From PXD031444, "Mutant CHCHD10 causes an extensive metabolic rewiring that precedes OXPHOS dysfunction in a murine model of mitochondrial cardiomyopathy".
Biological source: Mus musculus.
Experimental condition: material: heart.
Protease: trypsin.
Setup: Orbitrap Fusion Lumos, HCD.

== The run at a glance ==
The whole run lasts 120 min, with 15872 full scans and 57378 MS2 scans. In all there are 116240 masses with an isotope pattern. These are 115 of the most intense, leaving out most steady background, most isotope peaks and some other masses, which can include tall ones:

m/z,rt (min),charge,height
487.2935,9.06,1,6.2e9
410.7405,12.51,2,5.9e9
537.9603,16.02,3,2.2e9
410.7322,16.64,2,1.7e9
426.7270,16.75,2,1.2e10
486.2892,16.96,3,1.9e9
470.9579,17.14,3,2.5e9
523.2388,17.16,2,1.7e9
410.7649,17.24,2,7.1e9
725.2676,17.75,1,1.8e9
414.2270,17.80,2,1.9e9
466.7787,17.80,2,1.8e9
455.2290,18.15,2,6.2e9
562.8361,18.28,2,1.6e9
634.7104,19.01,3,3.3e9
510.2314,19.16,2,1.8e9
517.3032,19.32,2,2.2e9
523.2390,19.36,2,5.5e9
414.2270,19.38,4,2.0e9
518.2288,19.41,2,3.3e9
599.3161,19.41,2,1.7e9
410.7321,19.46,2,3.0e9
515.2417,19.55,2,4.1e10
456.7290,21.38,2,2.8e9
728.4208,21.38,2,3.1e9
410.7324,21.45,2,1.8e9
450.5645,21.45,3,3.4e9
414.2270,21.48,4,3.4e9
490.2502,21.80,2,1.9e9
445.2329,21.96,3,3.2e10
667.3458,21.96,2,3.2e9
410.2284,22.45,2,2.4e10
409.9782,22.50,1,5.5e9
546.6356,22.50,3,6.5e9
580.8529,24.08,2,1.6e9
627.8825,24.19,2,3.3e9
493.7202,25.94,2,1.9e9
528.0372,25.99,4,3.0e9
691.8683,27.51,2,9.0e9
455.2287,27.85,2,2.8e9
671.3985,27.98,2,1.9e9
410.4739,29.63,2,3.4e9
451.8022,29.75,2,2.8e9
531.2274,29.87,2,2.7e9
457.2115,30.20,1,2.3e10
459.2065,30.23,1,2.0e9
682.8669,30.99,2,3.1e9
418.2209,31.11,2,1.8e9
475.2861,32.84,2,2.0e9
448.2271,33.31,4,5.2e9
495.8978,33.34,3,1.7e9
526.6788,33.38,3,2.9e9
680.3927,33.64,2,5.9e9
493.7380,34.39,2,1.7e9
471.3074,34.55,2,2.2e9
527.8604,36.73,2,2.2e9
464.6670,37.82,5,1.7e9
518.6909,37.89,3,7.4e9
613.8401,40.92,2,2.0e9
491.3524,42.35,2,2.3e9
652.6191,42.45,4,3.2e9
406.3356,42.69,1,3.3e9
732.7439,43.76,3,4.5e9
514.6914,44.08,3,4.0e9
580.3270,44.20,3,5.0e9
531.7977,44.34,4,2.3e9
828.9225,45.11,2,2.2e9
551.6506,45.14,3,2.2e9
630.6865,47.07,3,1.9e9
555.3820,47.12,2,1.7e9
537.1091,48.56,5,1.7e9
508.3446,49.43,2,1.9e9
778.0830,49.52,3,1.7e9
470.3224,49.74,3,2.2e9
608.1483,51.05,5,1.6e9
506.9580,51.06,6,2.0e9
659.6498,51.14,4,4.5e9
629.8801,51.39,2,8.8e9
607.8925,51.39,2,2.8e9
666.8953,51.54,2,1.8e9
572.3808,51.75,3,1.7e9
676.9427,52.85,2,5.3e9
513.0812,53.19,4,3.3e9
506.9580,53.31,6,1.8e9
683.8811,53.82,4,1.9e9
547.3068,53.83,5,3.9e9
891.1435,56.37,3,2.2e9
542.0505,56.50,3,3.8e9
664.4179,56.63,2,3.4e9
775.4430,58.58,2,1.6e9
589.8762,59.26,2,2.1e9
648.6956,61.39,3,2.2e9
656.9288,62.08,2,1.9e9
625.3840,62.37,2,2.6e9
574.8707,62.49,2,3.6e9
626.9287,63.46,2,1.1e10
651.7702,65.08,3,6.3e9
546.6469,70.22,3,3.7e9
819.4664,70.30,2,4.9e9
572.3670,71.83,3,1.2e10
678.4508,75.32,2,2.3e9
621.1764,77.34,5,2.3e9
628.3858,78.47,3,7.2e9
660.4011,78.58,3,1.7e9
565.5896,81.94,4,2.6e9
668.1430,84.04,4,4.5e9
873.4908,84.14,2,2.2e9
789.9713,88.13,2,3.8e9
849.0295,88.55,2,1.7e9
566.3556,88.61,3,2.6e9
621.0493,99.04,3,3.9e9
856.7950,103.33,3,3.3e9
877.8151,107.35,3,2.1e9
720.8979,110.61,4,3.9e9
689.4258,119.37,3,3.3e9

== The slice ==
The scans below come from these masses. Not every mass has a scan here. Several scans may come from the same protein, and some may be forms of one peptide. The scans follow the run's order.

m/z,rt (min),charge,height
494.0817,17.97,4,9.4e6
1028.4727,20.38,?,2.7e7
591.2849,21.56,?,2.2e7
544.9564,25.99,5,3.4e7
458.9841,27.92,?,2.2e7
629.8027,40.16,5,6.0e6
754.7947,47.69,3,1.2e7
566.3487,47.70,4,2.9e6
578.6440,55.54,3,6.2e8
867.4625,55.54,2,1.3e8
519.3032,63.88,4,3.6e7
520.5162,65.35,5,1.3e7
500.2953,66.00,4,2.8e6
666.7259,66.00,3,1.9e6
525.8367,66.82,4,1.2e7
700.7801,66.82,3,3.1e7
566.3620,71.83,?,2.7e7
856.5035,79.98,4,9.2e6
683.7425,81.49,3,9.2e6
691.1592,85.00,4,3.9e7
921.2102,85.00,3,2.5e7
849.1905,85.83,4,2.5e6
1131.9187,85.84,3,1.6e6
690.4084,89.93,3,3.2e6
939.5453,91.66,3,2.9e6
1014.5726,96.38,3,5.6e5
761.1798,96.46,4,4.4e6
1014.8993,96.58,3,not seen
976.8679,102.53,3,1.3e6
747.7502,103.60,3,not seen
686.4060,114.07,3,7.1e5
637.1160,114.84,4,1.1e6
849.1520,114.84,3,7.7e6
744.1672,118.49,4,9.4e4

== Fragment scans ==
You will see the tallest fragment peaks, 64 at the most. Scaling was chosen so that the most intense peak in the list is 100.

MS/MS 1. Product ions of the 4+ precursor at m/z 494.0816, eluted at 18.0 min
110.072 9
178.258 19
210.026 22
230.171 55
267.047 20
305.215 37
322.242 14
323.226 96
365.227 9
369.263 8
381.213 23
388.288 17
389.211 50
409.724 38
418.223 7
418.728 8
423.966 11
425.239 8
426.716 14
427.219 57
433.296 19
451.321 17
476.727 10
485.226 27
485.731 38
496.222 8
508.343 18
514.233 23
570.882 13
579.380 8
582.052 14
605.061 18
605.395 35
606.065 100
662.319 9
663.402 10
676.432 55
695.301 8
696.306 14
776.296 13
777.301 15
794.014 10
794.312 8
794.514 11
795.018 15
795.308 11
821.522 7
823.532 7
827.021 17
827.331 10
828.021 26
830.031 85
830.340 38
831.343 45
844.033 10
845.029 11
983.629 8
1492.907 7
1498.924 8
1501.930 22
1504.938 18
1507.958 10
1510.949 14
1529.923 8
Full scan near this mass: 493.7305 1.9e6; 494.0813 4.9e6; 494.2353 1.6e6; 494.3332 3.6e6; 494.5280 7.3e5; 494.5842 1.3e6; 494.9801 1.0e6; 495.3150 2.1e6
Annotation:
451.321 → y1 +K(+304.21)
508.343 → y2 +G
579.380 → y3 +A
676.432 → y4 +P
369.263 → b1^2+ +(+304.21)-K(+304.21)
433.296 → b2^2+ +Q
305.215 → cleaved tag
Possible peptides:
  (+304.21)-K(+304.21)QK(+304.21)PAGK(+304.21) (confidence 0.90)

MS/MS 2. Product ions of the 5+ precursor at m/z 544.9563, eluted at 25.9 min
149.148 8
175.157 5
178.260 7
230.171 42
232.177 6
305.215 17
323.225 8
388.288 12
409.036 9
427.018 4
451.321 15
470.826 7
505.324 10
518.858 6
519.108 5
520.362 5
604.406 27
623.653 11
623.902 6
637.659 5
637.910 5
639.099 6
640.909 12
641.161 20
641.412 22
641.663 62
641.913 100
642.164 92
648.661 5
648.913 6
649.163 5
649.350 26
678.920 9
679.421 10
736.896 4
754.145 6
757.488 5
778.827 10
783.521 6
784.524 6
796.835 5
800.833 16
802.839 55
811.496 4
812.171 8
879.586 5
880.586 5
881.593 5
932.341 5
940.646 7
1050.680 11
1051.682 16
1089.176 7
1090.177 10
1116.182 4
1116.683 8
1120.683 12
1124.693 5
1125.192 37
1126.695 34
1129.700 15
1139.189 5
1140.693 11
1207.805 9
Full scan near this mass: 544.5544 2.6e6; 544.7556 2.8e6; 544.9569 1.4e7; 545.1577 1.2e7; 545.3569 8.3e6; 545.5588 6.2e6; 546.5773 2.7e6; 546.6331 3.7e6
Annotation:
451.321 → y1 +K(+304.21)
940.646 → y3 +GK(+304.21)
470.826 → y3^2+
520.362 → y4^2+ +V
1207.805 → y6 +PA
604.406 → y6^2+
649.350 → b4
757.488 → b6^2+ +K(+304.21)K(+304.21)
505.324 → b6^3+
305.215 → cleaved tag
Possible peptides:
  (+304.21)-GTADK(+304.21)K(+304.21)PAVGK(+304.21)K(+304.21) (confidence 0.90)

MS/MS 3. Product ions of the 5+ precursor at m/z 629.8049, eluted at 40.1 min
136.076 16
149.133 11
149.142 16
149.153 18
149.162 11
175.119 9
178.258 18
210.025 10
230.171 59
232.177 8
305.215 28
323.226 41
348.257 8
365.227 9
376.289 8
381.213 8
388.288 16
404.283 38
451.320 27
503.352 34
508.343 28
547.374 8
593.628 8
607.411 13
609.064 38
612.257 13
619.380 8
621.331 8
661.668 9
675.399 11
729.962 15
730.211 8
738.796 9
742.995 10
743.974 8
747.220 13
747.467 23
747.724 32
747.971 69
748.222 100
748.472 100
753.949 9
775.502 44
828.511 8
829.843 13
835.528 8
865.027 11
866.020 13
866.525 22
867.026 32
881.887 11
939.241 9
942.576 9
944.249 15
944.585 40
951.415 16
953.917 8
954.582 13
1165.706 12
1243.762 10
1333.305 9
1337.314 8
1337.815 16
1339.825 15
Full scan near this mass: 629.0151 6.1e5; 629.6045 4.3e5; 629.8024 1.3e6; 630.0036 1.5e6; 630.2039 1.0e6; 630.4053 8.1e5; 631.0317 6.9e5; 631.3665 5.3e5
Annotation:
451.320 → y1 +K(+304.21)
508.343 → y2 +G
607.411 → y3 +V
775.502 → y5 +PA
547.374 → y7^3+ +K(+304.21)K(+304.21)
404.283 → b1 +(+304.21)-V
503.352 → b2 +V
376.289 → a1
305.215 → cleaved tag
Possible peptides:
  (+304.21)-VVPEK(+304.21)GTADK(+304.21)K(+304.21)PAVGK(+304.21) (confidence 0.90)

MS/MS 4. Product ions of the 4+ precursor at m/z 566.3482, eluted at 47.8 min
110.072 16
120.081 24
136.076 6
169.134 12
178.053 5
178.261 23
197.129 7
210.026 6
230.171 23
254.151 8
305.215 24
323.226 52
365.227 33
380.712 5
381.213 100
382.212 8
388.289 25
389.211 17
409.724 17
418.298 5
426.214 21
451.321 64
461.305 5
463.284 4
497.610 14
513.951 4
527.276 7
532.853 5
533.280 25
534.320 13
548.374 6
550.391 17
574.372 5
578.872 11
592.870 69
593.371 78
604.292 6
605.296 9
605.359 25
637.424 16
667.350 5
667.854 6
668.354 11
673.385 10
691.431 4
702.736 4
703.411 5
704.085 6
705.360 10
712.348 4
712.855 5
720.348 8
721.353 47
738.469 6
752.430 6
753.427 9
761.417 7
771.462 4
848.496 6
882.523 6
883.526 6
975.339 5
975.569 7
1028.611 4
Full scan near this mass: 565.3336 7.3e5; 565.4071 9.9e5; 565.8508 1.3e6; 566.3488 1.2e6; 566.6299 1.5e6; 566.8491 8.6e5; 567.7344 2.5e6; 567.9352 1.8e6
Annotation:
451.321 → y1 +K(+304.21)
550.391 → y2 +V
637.424 → y3 +S
738.469 → y4 +T
882.523 → y6 +GS
463.284 → b2 +(+304.21)-SA
534.320 → b3 +A
605.359 → b4 +A
752.430 → b5 +F
592.870 → b6^2+ +K(+304.21)
254.151 → int. PVG
120.081 → imm F
305.215 → cleaved tag
593.371 → b6^2+ 13C
Possible peptides:
  (+304.21)-SAAAFK(+304.21)PVGSTSVK(+304.21) (confidence 0.99)

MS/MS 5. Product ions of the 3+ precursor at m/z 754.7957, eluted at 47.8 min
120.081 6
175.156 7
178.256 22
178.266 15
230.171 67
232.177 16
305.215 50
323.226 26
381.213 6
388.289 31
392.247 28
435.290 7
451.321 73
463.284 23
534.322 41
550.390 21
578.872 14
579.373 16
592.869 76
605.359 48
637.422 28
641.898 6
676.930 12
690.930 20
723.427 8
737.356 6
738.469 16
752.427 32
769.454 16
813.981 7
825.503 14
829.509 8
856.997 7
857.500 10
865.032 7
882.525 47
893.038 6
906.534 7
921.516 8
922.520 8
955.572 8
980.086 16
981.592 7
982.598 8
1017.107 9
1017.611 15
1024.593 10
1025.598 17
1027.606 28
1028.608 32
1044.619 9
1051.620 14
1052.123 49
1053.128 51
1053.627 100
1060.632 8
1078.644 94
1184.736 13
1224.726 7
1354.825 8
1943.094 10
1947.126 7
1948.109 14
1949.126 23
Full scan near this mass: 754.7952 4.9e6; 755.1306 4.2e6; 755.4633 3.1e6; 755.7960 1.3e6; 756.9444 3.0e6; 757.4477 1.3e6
The same neutral mass as scan 4, in a different charge state and at about the same time. Recurring here: scan 4's b4, b5, b6^2+, y1, y2, y3, y4 and y6.
Annotation:
451.321 → y1 +K(+304.21)
550.390 → y2 +V
637.422 → y3 +S
738.469 → y4 +T
825.503 → y5 +S
882.525 → y6 +G
981.592 → y7 +V
1078.644 → y8 +P
829.509 → y10^2+ +FK(+304.21)
865.032 → y11^2+ +A
392.247 → b1 +(+304.21)-S
463.284 → b2 +A
534.322 → b3 +A
605.359 → b4 +A
752.427 → b5 +F
1184.736 → b6 +K(+304.21)
592.869 → b6^2+
690.930 → b8^2+ +PV
856.997 → b12^2+
906.534 → b13^2+ +V
1060.632 → y8-H2O
435.290 → a2
120.081 → imm F
305.215 → cleaved tag
857.500 → b12^2+ 13C
982.598 → y7 13C
Possible peptides:
  (+304.21)-SAAAFK(+304.21)PVGSTSVK(+304.21) (confidence 0.99)

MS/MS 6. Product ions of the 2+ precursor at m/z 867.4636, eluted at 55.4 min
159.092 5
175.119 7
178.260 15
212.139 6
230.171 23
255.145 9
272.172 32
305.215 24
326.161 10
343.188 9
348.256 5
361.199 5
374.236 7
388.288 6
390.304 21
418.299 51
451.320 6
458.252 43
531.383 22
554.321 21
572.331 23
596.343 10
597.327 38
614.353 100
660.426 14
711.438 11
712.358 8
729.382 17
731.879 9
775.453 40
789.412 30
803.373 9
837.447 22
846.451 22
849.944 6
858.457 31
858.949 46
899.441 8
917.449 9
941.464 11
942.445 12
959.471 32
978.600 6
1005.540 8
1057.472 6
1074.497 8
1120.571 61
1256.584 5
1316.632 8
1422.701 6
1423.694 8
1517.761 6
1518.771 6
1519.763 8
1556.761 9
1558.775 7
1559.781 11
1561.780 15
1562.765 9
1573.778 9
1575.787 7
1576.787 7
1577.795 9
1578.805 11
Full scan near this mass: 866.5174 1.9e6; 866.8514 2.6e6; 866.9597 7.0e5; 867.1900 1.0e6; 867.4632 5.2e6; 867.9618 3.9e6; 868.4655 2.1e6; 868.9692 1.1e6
Annotation:
175.119 → y1 +R
272.172 → y2 +P
614.353 → y4 +WR
729.382 → y5 +D
959.471 → y7 +TE
1074.497 → y8 +D
1316.632 → y10 +IE
418.299 → b1 +(+304.21)-L
531.383 → b2 +I
660.426 → b3 +E
775.453 → b4 +D
1005.540 → b6 +TE
1120.571 → b7 +D
731.879 → b9^2+ +WR
255.145 → y2-NH3
596.343 → y4-H2O
597.327 → y4-NH3
712.358 → y5-NH3
941.464 → y7-H2O
942.445 → y7-NH3
1057.472 → y8-NH3
390.304 → a1
858.457 → precursor-H2O^2+
858.949 → precursor-NH3^2+
343.188 → int. WR
159.092 → imm W
305.215 → cleaved tag
Possible peptides:
  (+304.21)-LIEDTEDWRPR (confidence 0.99)

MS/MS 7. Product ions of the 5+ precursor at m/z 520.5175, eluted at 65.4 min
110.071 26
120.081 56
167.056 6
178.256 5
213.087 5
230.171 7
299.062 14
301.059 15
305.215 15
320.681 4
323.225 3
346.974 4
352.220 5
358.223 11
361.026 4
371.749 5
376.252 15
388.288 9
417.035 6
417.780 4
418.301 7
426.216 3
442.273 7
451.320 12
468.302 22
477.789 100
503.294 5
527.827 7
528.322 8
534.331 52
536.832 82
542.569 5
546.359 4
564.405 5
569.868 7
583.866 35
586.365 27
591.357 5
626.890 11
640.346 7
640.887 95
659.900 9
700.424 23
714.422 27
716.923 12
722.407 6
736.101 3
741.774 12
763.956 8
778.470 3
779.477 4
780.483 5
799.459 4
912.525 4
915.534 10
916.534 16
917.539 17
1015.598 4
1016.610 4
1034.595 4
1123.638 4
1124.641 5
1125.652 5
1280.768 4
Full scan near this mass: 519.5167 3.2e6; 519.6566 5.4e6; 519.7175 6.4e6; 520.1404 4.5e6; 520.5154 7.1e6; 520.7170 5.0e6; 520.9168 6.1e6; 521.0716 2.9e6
Annotation:
451.320 → y1 +K(+304.21)
417.780 → y4^2+ +NLR
468.302 → y5^2+ +T
536.832 → y6^2+ +H
358.223 → y6^3+
586.365 → y7^2+ +V
659.900 → y8^2+ +F
716.923 → y9^2+ +N
741.774 → y16^3+
376.252 → b1 +(+304.21)-A
371.749 → b4^2+ +PIR
477.789 → b6^2+ +PD
534.331 → b7^2+ +I
583.866 → b8^2+ +V
1280.768 → b9 +N
640.887 → b9^2+
714.422 → b10^2+ +F
763.956 → b11^2+ +V
527.827 → y6-H2O^2+
528.322 → y6-NH3^2+
213.087 → int. PD
110.071 → imm H
120.081 → imm F
305.215 → cleaved tag
Possible peptides:
  (+304.21)-APIRPDIVNFVHTNLRK(+304.21) (confidence 0.98)

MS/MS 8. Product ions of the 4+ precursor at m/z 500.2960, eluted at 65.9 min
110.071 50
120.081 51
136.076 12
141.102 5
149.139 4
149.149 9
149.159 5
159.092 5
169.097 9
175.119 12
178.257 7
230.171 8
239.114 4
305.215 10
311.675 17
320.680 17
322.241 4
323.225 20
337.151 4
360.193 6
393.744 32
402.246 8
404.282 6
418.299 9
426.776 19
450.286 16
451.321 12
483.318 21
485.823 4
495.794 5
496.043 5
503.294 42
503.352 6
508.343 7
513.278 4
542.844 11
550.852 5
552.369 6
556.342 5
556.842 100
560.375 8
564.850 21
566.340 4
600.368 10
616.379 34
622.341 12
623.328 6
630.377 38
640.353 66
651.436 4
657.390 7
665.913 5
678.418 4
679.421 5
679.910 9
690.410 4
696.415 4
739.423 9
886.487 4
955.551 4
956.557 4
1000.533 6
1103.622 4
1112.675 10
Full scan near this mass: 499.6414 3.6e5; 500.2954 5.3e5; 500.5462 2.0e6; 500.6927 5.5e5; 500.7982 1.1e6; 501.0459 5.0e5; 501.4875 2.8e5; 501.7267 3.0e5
Annotation:
175.119 → y1 +R
402.246 → y3 +NL
503.294 → y4 +T
640.353 → y5 +H
320.680 → y5^2+
739.423 → y6 +V
886.487 → y7 +F
1000.533 → y8 +N
418.299 → b1 +(+304.21)-I
393.744 → b4^2+ +RPD
450.286 → b5^2+ +I
1112.675 → b7 +VN
556.842 → b7^2+
630.377 → b8^2+ +F
679.910 → b9^2+ +V
622.341 → y5-H2O
623.328 → y5-NH3
311.675 → y5-H2O^2+
495.794 → precursor-H2O^4+
496.043 → precursor-NH3^4+
239.114 → int. HT
110.071 → imm H
120.081 → imm F
305.215 → cleaved tag
Possible peptides:
  (+304.21)-IRPDIVNFVHTNLR (confidence 0.99)

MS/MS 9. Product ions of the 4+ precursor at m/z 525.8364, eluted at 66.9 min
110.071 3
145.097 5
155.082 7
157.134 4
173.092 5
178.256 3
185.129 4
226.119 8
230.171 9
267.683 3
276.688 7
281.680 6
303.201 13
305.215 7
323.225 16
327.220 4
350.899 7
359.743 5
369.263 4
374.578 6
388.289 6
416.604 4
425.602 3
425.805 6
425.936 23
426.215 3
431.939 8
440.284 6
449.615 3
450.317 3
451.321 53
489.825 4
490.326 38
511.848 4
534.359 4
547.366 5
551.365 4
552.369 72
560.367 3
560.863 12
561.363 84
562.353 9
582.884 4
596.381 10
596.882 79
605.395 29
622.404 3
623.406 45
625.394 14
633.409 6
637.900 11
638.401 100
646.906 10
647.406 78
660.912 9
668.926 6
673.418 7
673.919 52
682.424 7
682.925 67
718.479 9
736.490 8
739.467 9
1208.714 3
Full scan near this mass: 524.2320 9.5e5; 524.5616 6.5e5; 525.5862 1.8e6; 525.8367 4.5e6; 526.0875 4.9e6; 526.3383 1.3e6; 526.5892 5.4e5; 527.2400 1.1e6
Annotation:
451.321 → y1 +K(+304.21)
552.369 → y2 +T
276.688 → y2^2+
623.406 → y3 +A
736.490 → y4 +L
369.263 → b1^2+ +(+304.21)-K(+304.21)
425.805 → b2^2+ +L
490.326 → b3^2+ +E
561.363 → b5^2+ +AA
596.882 → b6^2+ +A
647.406 → b7^2+ +T
682.925 → b8^2+ +A
739.467 → b9^2+ +L
534.359 → y2-H2O
267.683 → y2-H2O^2+
605.395 → y3-H2O
303.201 → y3-H2O^2+
718.479 → y4-H2O
359.743 → y4-H2O^2+
638.401 → b7-H2O^2+
673.919 → b8-H2O^2+
145.097 → int. AT-CO
155.082 → int. AT-H2O
157.134 → int. AL-CO
173.092 → int. AT
185.129 → int. AL
305.215 → cleaved tag
Possible peptides:
  (+304.21)-K(+304.21)LEAAATALATK(+304.21) (confidence 0.99)

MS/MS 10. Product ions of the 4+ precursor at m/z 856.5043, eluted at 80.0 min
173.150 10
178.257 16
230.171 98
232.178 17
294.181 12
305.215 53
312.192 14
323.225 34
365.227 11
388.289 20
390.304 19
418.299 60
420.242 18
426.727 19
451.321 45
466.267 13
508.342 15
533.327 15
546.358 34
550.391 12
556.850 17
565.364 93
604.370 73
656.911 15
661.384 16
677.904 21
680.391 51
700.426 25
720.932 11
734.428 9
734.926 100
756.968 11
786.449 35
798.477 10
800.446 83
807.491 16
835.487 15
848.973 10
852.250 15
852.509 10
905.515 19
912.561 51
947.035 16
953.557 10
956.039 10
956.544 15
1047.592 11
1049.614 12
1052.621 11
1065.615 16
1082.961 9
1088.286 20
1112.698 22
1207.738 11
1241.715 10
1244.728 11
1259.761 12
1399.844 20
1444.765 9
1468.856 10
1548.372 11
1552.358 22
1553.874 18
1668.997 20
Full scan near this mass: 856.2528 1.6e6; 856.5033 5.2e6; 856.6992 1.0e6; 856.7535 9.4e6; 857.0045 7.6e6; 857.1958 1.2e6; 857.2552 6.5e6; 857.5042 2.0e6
Annotation:
451.321 → y1 +K(+304.21)
508.342 → y2 +G
565.364 → y3 +G
680.391 → y4 +D
1112.698 → y5 +K(+304.21)
556.850 → y5^2+
656.911 → y7^2+ +SL
1399.844 → y8 +S
700.426 → y8^2+
756.968 → y9^2+ +I
807.491 → y10^2+ +T
912.561 → y12^2+ +PL
418.299 → b1 +(+304.21)-L
546.358 → b2 +Q
1207.738 → b6
604.370 → b6^2+
677.904 → b7^2+ +F
1468.856 → b8 +N
734.926 → b8^2+
800.446 → b9^2+ +M
848.973 → b10^2+ +P
905.515 → b11^2+ +L
956.039 → b12^2+ +T
953.557 → b18^3+
947.035 → b12-H2O^2+
1047.592 → b14-NH3^2+
390.304 → a1
852.250 → precursor-NH3^4+
294.181 → int. PLT-H2O
312.192 → int. PLT
305.215 → cleaved tag
956.544 → b12^2+ 13C
Possible peptides:
  (+304.21)-LQGGK(+304.21)DFNMPLTISSLK(+304.21)DGGK(+304.21) (confidence 0.99)

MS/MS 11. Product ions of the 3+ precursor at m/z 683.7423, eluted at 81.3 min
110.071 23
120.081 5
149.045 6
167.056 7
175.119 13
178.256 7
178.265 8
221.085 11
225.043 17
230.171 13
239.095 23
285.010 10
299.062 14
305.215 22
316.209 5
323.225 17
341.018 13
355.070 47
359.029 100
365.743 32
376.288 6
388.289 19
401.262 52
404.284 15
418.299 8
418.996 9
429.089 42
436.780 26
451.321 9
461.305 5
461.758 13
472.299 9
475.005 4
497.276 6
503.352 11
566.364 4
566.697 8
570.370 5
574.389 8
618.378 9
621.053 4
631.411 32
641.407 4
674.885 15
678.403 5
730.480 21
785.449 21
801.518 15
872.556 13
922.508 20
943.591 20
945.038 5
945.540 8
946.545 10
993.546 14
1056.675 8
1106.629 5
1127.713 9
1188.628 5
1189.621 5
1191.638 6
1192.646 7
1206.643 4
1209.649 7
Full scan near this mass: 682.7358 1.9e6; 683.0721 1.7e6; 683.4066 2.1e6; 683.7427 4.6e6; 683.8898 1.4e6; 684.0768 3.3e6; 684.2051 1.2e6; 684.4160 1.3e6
Annotation: no ion series assigned
Possible peptides: no reliable match

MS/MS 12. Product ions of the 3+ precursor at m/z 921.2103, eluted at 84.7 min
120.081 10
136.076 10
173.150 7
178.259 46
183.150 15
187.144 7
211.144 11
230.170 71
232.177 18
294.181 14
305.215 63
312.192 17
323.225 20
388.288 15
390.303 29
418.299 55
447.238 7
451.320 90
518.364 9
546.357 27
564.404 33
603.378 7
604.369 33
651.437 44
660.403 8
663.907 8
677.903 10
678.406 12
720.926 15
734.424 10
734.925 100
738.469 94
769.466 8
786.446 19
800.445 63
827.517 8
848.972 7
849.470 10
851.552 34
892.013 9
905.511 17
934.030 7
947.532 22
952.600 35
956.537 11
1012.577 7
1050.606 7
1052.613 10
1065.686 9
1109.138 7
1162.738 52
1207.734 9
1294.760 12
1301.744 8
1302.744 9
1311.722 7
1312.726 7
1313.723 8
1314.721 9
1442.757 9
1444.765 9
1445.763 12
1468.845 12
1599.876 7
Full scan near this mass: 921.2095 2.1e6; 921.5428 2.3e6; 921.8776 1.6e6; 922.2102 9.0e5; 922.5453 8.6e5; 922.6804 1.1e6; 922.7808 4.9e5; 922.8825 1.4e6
Against scan 10, this peptide measures about 661.38 Da lighter. Recurring here: that scan's b6^2+, b7^2+, b8, b8^2+, b9^2+, b10^2+, b11^2+ and y1. Shifted by that mass: scan 10's y8 to 738.469 (y4 here).
Annotation:
451.320 → y1 +K(+304.21)
564.404 → y2 +L
651.437 → y3 +S
738.469 → y4 +S
851.552 → y5 +I
952.600 → y6 +T
1065.686 → y7 +L
1162.738 → y8 +P
418.299 → b1 +(+304.21)-L
546.357 → b2 +Q
603.378 → b3 +G
660.403 → b4 +G
1207.734 → b6 +K(+304.21)D
604.369 → b6^2+
677.903 → b7^2+ +F
1468.845 → b8 +N
734.925 → b8^2+
1599.876 → b9 +M
800.445 → b9^2+
848.972 → b10^2+ +P
905.511 → b11^2+ +L
1012.577 → b13^2+ +TI
947.532 → b12-NH3^2+
390.303 → a1
518.364 → a2
183.150 → int. PL-CO
211.144 → int. PL
294.181 → int. PLT-H2O
312.192 → int. PLT
120.081 → imm F
305.215 → cleaved tag
678.406 → b7^2+ 13C
849.470 → b10^2+ 13C
Possible peptides:
  (+304.21)-LQGGK(+304.21)DFNMPLTISSLK(+304.21) (confidence 0.99)

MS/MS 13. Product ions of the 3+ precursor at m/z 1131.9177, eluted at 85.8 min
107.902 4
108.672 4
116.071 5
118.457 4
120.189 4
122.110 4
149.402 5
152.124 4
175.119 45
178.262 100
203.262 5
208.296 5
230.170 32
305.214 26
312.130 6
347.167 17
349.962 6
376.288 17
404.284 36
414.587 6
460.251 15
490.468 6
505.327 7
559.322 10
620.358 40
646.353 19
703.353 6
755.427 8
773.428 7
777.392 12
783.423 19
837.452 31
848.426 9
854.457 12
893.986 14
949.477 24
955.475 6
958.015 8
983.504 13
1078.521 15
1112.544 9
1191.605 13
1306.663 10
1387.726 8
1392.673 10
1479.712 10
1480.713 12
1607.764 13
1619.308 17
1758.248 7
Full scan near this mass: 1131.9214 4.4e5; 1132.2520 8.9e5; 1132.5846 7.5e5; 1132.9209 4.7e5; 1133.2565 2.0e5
Annotation:
175.119 → y1 +R
347.167 → y3 +GD
460.251 → y4 +I
559.322 → y5 +V
646.353 → y6 +S
777.392 → y7 +M
848.426 → y8 +A
949.477 → y9 +T
1078.521 → y10 +E
1191.605 → y11 +L
1392.673 → y13 +SN
1479.712 → y14 +S
1607.764 → y15 +Q
404.284 → b1 +(+304.21)-V
505.327 → b2 +T
620.358 → b3 +D
783.423 → b4 +Y
854.457 → b5 +A
983.504 → b6 +E
1112.544 → b7 +E
837.452 → b9^2+ +K(+304.21)E
893.986 → b10^2+ +I
958.015 → b11^2+ +Q
376.288 → a1
755.427 → a4
305.214 → cleaved tag
1480.713 → y14 13C
Possible peptides:
  (+304.21)-VTDYAEEK(+304.21)EIQSSNLETAMSVIGDR (confidence 0.99)

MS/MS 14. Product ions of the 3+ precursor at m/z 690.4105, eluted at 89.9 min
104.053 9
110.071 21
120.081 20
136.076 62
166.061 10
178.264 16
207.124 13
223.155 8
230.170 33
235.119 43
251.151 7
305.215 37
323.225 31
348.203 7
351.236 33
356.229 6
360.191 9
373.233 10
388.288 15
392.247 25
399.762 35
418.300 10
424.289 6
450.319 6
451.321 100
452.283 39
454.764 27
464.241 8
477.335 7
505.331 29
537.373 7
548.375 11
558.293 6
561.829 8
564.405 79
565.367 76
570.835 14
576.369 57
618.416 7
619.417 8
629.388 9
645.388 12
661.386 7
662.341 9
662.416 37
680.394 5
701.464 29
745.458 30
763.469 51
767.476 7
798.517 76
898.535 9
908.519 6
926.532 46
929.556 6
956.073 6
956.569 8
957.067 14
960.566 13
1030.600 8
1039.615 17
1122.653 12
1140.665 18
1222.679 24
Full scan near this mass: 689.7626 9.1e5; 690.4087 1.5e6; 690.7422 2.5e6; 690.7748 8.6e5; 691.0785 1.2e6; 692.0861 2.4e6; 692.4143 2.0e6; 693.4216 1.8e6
Annotation:
451.321 → y1 +K(+304.21)
564.405 → y2 +I
701.464 → y3 +H
351.236 → y3^2+
798.517 → y4 +P
399.762 → y4^2+
929.556 → y5 +M
1030.600 → y6 +T
452.283 → b1 +(+304.21)-F
565.367 → b2 +L
662.416 → b3 +P
763.469 → b4 +T
926.532 → b5 +Y
1039.615 → b6 +L
1140.665 → b7 +T
745.458 → b4-H2O
908.519 → b5-H2O
1122.653 → b7-H2O
424.289 → a1
537.373 → a2
898.535 → a5
207.124 → int. PH-CO
223.155 → int. HI-CO
235.119 → int. PH
251.151 → int. HI
348.203 → int. PHI
104.053 → imm M
110.071 → imm H
120.081 → imm F
136.076 → imm Y
305.215 → cleaved tag
Possible peptides:
  (+304.21)-FLPTYLTMPHIK(+304.21) (confidence 0.99)

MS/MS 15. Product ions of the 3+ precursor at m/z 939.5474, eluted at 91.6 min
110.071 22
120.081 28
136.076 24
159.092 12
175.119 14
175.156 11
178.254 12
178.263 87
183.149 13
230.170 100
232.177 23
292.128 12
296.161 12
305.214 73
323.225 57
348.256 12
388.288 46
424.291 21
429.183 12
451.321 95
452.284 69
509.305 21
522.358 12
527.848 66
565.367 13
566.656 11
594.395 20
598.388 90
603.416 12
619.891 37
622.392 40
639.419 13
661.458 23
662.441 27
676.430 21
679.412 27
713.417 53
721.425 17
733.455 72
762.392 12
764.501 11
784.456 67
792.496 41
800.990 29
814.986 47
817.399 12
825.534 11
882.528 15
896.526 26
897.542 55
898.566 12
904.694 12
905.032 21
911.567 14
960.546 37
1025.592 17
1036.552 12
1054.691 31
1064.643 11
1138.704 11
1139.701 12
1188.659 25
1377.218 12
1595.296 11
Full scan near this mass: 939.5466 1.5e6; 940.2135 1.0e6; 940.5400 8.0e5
Annotation:
451.321 → y1 +K(+304.21)
598.388 → y2 +F
713.417 → y3 +D
784.456 → y4 +A
897.542 → y5 +L
1025.592 → y6 +Q
1188.659 → y7 +Y
452.284 → b1 +(+304.21)-F
509.305 → b2 +G
622.392 → b3 +I
1054.691 → b4 +K(+304.21)
527.848 → b4^2+
619.891 → b6^2+ +PS
676.430 → b7^2+ +I
733.455 → b8^2+ +N
814.986 → b9^2+ +Y
896.526 → b10^2+ +Y
960.546 → b11^2+ +Q
424.291 → a1
594.395 → a3
292.128 → int. YQ
603.416 → int. GIK(+304.21)
120.081 → imm F
136.076 → imm Y
305.214 → cleaved tag
Possible peptides:
  (+304.21)-FGIK(+304.21)PSINYYQLADFK(+304.21) (confidence 0.99)

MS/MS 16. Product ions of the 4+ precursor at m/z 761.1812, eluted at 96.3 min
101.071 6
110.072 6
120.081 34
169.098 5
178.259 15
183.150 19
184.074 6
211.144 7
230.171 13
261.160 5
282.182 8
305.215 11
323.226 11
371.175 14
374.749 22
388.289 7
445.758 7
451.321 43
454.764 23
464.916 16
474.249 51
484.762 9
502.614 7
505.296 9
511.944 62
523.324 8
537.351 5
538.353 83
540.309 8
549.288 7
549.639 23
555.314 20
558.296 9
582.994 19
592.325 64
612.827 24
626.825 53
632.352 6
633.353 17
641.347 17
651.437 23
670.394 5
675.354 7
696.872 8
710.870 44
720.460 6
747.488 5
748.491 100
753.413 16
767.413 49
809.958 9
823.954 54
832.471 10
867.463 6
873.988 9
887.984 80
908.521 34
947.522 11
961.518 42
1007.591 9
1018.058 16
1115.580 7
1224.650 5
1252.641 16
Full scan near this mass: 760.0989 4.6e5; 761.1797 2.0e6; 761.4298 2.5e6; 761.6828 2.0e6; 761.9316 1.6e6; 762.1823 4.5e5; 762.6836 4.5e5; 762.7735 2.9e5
Annotation:
451.321 → y1 +K(+304.21)
538.353 → y2 +S
651.437 → y3 +L
748.491 → y4 +P
374.749 → y4^2+
908.521 → y5 +C(+57.02)
454.764 → y5^2+
1007.591 → y6 +V
505.296 → b2 +(+304.21)-AE
633.353 → b3 +Q
867.463 → b5 +PH
484.762 → b6^2+ +T
1115.580 → b7 +F
558.296 → b7^2+
1252.641 → b8 +H
626.825 → b8^2+
675.354 → b9^2+ +P
710.870 → b10^2+ +A
474.249 → b10^3+
767.413 → b11^2+ +L
511.944 → b11^3+
823.954 → b12^2+ +L
549.639 → b12^3+
887.984 → b13^2+ +Q
592.325 → b13^3+
961.518 → b14^2+ +F
641.347 → b14^3+
1018.058 → b15^2+ +L
445.758 → y5-H2O^2+
549.288 → b7-H2O^2+
1224.650 → a8
169.098 → int. PA
183.150 → int. PL-CO
211.144 → int. PL
261.160 → int. FL
282.182 → int. PAL
371.175 → int. C(+57.02)PL
523.324 → int. PALLQ
670.394 → int. PALLQF
101.071 → imm Q
110.072 → imm H
120.081 → imm F
305.215 → cleaved tag
Possible peptides:
  (+304.21)-AEQPHTFHPALLQFLVC(+57.02)PLSK(+304.21) (confidence 0.99)

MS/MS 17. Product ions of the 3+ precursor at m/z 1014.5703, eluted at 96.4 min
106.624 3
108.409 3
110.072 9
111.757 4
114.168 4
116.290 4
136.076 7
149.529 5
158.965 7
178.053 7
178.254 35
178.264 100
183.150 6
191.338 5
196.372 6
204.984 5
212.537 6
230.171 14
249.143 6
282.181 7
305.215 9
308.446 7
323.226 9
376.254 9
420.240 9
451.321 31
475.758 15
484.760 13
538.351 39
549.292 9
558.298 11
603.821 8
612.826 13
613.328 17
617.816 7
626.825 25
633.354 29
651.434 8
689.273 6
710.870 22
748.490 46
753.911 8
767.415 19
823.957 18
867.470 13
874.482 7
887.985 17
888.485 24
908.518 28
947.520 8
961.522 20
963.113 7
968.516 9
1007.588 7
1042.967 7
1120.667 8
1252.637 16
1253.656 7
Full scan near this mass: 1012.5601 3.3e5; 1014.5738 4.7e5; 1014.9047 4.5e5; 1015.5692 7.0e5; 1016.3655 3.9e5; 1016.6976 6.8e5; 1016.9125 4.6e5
The same neutral mass as scan 16, at another charge and at about the same time. The peaks in common include that scan's b13^2+, b14^2+, y1, y2, y3, y4, y5 and y6.
Annotation:
451.321 → y1 +K(+304.21)
538.351 → y2 +S
651.434 → y3 +L
748.490 → y4 +P
908.518 → y5 +C(+57.02)
1007.588 → y6 +V
1120.667 → y7 +L
376.254 → b1 +(+304.21)-A
633.354 → b3 +EQ
867.470 → b5 +PH
968.516 → b6 +T
484.760 → b6^2+
558.298 → b7^2+ +F
1252.637 → b8 +H
626.825 → b8^2+
710.870 → b10^2+ +PA
767.415 → b11^2+ +L
823.957 → b12^2+ +L
887.985 → b13^2+ +Q
961.522 → b14^2+ +F
475.758 → b6-H2O^2+
549.292 → b7-H2O^2+
617.816 → b8-H2O^2+
282.181 → int. PAL
110.072 → imm H
305.215 → cleaved tag
888.485 → b13^2+ 13C
Possible peptides:
  (+304.21)-AEQPHTFHPALLQFLVC(+57.02)PLSK(+304.21) (confidence 0.99)

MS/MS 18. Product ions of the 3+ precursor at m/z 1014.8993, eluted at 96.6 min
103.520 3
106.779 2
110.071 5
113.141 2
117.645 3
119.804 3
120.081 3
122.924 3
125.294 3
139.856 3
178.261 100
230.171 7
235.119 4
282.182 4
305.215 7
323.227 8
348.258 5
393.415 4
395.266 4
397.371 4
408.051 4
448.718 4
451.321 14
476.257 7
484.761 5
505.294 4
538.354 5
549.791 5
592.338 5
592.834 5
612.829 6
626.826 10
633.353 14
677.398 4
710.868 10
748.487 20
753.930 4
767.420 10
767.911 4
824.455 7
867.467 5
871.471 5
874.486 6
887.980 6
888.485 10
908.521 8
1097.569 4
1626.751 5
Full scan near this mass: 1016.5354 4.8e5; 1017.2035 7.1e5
Annotation:
451.321 → y1 +K(+304.21)
538.354 → y2 +S
748.487 → y4 +PL
908.521 → y5 +C(+57.02)
505.294 → b2 +(+304.21)-AE
633.353 → b3 +Q
867.467 → b5 +PH
484.761 → b6^2+ +T
626.826 → b8^2+ +FH
710.868 → b10^2+ +PA
767.420 → b11^2+ +L
887.980 → b13^2+ +LQ
1097.569 → b7-H2O
348.258 → a1
282.182 → int. PAL
395.266 → int. PALL
110.071 → imm H
120.081 → imm F
305.215 → cleaved tag
888.485 → b13^2+ 13C
Possible peptides:
  (+304.21)-AEQPHTFHPALLQFLVC(+57.02)PLSK(+304.21) with an M+1 precursor (confidence 0.70)
  (+304.21)-AEQPHTFHPALLQ(+0.98)FLVC(+57.02)PLSK(+304.21) (confidence 0.30)

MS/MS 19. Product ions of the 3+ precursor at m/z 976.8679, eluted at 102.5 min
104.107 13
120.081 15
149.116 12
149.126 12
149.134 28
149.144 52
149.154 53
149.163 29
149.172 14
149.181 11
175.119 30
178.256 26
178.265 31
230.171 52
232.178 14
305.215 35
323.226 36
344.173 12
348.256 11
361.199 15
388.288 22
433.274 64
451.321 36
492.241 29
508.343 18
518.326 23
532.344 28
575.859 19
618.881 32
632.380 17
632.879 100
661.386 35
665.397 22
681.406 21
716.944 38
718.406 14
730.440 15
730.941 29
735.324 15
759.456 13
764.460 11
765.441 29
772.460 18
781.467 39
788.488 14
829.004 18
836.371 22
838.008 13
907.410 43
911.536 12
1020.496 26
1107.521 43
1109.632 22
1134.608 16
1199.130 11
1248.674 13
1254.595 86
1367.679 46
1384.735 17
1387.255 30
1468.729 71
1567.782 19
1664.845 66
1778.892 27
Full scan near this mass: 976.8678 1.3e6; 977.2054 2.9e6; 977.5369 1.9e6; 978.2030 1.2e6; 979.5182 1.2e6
Annotation:
175.119 → y1 +R
361.199 → y2 +W
492.241 → y3 +M
735.324 → y5 +NE
836.371 → y6 +T
907.410 → y7 +A
1020.496 → y8 +L
1107.521 → y9 +S
1254.595 → y10 +F
1367.679 → y11 +I
1468.729 → y12 +T
1567.782 → y13 +V
1664.845 → y14 +P
1778.892 → y15 +N
1134.608 → y17^2+ +GK(+304.21)
1199.130 → y18^2+ +E
1248.674 → y19^2+ +V
433.274 → b1 +(+304.21)-Q
532.344 → b2 +V
661.386 → b3 +E
718.406 → b4 +G
575.859 → b5^2+ +K(+304.21)
632.879 → b6^2+ +N
681.406 → b7^2+ +P
730.941 → b8^2+ +V
781.467 → b9^2+ +T
838.008 → b10^2+ +I
911.536 → b11^2+ +F
344.173 → y2-NH3
772.460 → b9-H2O^2+
829.004 → b10-H2O^2+
120.081 → imm F
305.215 → cleaved tag
Possible peptides:
  (+304.21)-QVEGK(+304.21)NPVTIFSLATNEMWR (confidence 0.99)

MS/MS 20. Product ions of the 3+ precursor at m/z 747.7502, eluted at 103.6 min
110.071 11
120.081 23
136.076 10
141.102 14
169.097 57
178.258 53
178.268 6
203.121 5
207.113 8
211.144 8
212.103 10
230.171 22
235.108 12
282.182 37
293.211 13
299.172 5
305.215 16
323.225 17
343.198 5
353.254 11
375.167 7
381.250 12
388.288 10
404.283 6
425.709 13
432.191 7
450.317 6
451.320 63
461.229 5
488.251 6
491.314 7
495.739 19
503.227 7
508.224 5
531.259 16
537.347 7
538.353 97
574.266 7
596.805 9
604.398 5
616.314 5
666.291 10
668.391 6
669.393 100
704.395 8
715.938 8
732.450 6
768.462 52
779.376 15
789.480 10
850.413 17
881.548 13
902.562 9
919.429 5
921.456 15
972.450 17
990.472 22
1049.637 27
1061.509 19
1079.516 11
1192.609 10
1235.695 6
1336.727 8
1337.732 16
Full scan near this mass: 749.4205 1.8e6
Annotation:
451.320 → y1 +K(+304.21)
538.353 → y2 +S
669.393 → y3 +M
768.462 → y4 +V
881.548 → y5 +L
1049.637 → y7 +PA
235.108 → b2 +YA
508.224 → b4 +IC(+57.02)
666.291 → b6 +SA
779.376 → b7 +L
850.413 → b8 +A
921.456 → b9 +A
1079.516 → b11 +SA
1192.609 → b12 +L
990.472 → b10-H2O
1061.509 → b11-H2O
207.113 → a2
141.102 → int. PA-CO
169.097 → int. PA
211.144 → int. LP
282.182 → int. ALP
343.198 → int. SALA
381.250 → int. PALV
432.191 → int. AIC(+57.02)S
136.076 → imm Y
305.215 → cleaved tag
Possible peptides:
  YAIC(+57.02)SALAASALPALVMSK(+304.21) (confidence 0.99)

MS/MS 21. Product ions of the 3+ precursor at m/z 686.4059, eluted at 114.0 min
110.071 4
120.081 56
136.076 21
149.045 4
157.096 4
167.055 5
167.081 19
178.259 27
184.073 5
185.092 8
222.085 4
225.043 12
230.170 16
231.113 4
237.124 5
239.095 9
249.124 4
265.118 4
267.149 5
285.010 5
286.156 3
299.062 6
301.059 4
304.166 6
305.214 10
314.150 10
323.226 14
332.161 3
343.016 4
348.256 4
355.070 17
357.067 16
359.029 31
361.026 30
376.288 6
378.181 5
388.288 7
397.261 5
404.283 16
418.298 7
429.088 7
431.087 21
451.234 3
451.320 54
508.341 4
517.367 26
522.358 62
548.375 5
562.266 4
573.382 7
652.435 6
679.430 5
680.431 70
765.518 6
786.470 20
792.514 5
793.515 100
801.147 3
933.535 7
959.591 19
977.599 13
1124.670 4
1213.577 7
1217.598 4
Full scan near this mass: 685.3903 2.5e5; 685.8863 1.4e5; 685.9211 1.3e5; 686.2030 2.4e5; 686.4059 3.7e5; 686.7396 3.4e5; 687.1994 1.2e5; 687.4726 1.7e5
Annotation:
451.320 → y1 +K(+304.21)
522.358 → y2 +A
786.470 → y4 +TY
933.535 → y5 +F
404.283 → b1 +(+304.21)-V
517.367 → b2 +L
680.431 → b3 +Y
793.515 → b4 +L
977.599 → b6 +PS
1124.670 → b7 +F
959.591 → b6-H2O
376.288 → a1
652.435 → a3
765.518 → a4
157.096 → int. PS-CO
167.081 → int. PS-H2O
185.092 → int. PS
231.113 → int. FT-H2O
237.124 → int. TY-CO
249.124 → int. FT
265.118 → int. TY
314.150 → int. PSF-H2O
332.161 → int. PSF
120.081 → imm F
136.076 → imm Y
305.214 → cleaved tag
Possible peptides:
  (+304.21)-VLYLPSFFTYAK(+304.21) (confidence 0.99)

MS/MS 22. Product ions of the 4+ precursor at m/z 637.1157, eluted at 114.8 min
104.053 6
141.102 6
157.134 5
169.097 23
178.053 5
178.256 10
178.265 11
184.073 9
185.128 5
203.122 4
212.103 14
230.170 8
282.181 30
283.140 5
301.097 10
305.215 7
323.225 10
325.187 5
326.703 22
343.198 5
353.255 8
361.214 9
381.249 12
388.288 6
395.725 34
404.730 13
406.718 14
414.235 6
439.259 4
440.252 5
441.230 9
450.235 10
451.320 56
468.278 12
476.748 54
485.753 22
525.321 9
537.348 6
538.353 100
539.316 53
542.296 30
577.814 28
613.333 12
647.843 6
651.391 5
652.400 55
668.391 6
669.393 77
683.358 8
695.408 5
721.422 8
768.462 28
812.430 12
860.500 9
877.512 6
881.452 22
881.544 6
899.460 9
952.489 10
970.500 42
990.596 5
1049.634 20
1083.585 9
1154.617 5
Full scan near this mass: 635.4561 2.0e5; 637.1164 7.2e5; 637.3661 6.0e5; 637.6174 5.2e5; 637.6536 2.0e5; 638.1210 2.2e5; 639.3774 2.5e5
Against scan 20, this peptide measures about 304.20 Da heavier. The peaks in common include that scan's y1, y2, y3, y4, y5 and y7. Shifted by that mass: scan 20's b2 to 539.316, b4 to 812.430, b6 to 970.500, b7 to 1083.585, b8 to 1154.617.
Annotation:
451.320 → y1 +K(+304.21)
538.353 → y2 +S
669.393 → y3 +M
768.462 → y4 +V
881.544 → y5 +L
1049.634 → y7 +PA
525.321 → y7^2+
468.278 → b1 +(+304.21)-Y
539.316 → b2 +A
652.400 → b3 +I
812.430 → b4 +C(+57.02)
899.460 → b5 +S
970.500 → b6 +A
1083.585 → b7 +L
1154.617 → b8 +A
881.452 → b5-H2O
952.489 → b6-H2O
141.102 → int. PA-CO
157.134 → int. AI-CO
169.097 → int. PA
185.128 → int. AI
282.181 → int. ALP
343.198 → int. SALA
381.249 → int. PALV
104.053 → imm M
305.215 → cleaved tag
Possible peptides:
  (+304.21)-YAIC(+57.02)SALAASALPALVMSK(+304.21) (confidence 0.99)

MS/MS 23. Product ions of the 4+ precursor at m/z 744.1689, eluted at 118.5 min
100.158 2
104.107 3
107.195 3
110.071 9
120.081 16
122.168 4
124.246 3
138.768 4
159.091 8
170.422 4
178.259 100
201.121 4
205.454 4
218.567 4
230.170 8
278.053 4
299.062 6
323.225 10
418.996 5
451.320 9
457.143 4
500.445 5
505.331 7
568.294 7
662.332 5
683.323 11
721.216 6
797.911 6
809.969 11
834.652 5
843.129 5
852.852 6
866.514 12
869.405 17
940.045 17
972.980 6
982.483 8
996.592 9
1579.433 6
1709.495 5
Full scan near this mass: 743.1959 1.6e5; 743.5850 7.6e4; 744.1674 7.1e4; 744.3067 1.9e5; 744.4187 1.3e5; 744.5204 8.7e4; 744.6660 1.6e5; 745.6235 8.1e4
Annotation:
568.294 → y4
683.323 → y5 +D
869.405 → y6 +W
982.483 → y7 +L
505.331 → b2 +(+304.21)-SL
809.969 → b11^2+
866.514 → b12^2+ +L
940.045 → b13^2+ +F
996.592 → b14^2+ +L
110.071 → imm H
120.081 → imm F
159.091 → imm W
Possible peptides:
  (+304.21)-SLPIFEVQRPFLFLLWDQQHR (confidence 0.90)

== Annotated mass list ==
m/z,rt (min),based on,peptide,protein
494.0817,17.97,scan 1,(+304.21)-K(+304.21)QK(+304.21)PAGK(+304.21),Rpl4
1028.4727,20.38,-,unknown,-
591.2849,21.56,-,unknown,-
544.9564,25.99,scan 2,(+304.21)-GTADK(+304.21)K(+304.21)PAVGK(+304.21)K(+304.21),Rpl4
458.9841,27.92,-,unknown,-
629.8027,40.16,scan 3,(+304.21)-VVPEK(+304.21)GTADK(+304.21)K(+304.21)PAVGK(+304.21),Rpl4
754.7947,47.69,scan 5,(+304.21)-SAAAFK(+304.21)PVGSTSVK(+304.21),Pdlim5
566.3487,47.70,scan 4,(+304.21)-SAAAFK(+304.21)PVGSTSVK(+304.21),Pdlim5
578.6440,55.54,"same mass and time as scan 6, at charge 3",(+304.21)-LIEDTEDWRPR,Pdlim5
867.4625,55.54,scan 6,(+304.21)-LIEDTEDWRPR,Pdlim5
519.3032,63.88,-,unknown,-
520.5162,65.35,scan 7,(+304.21)-APIRPDIVNFVHTNLRK(+304.21),Rpl4
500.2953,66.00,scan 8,(+304.21)-IRPDIVNFVHTNLR,Rpl4
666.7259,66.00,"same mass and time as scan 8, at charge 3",(+304.21)-IRPDIVNFVHTNLR,Rpl4
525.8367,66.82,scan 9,(+304.21)-K(+304.21)LEAAATALATK(+304.21),Rpl4
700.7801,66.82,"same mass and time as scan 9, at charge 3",(+304.21)-K(+304.21)LEAAATALATK(+304.21),Rpl4
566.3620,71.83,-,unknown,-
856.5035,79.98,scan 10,(+304.21)-LQGGK(+304.21)DFNMPLTISSLK(+304.21)DGGK(+304.21),Pdlim5
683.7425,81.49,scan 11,unknown,-
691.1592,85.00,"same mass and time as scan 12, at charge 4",(+304.21)-LQGGK(+304.21)DFNMPLTISSLK(+304.21),Pdlim5
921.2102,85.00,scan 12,(+304.21)-LQGGK(+304.21)DFNMPLTISSLK(+304.21),Pdlim5
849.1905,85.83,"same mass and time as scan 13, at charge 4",(+304.21)-VTDYAEEK(+304.21)EIQSSNLETAMSVIGDR,Hypk
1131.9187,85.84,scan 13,(+304.21)-VTDYAEEK(+304.21)EIQSSNLETAMSVIGDR,Hypk
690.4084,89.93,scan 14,(+304.21)-FLPTYLTMPHIK(+304.21),Serping1
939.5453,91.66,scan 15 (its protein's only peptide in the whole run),(+304.21)-FGIK(+304.21)PSINYYQLADFK(+304.21),Rnaset2b (rests on one peptide)
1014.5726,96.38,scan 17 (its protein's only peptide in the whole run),(+304.21)-AEQPHTFHPALLQFLVC(+57.02)PLSK(+304.21),Pyurf (rests on one peptide)
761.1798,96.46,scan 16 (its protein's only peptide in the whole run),(+304.21)-AEQPHTFHPALLQFLVC(+57.02)PLSK(+304.21),Pyurf (rests on one peptide)
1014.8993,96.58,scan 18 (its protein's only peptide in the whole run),(+304.21)-AEQPHTFHPALLQFLVC(+57.02)PLSK(+304.21) with an M+1 precursor (uncertain),Pyurf (rests on one peptide)
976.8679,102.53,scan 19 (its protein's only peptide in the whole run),(+304.21)-QVEGK(+304.21)NPVTIFSLATNEMWR,Ssbp1 (rests on one peptide)
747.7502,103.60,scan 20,YAIC(+57.02)SALAASALPALVMSK(+304.21),Rpl4
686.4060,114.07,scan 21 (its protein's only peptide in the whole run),(+304.21)-VLYLPSFFTYAK(+304.21),Mtch1 (rests on one peptide)
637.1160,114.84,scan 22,(+304.21)-YAIC(+57.02)SALAASALPALVMSK(+304.21),Rpl4
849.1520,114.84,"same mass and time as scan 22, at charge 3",(+304.21)-YAIC(+57.02)SALAASALPALVMSK(+304.21),Rpl4
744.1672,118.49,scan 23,(+304.21)-SLPIFEVQRPFLFLLWDQQHR,Serping1

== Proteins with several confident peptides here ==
- Scans 1, 2, 3, 7, 8, 9, 20 and 22: 7 peptides of Large ribosomal subunit protein uL4 (Rpl4, Q9D8E6). These scans cover residues 30-46, 122-140, 353-364, 368-384 and 392-398 of its 419 residues.
- Scans 4, 5, 6, 10 and 12: 4 peptides of PDZ and LIM domain protein 5 (Pdlim5, Q8CI51). These scans cover residues 18-38, 264-274 and 345-358 of its 591 residues.
- Scans 14 and 23: 2 peptides of Plasma protease C1 inhibitor (Serping1, P97290). These scans cover residues 395-406 and 471-491 of its 504 residues.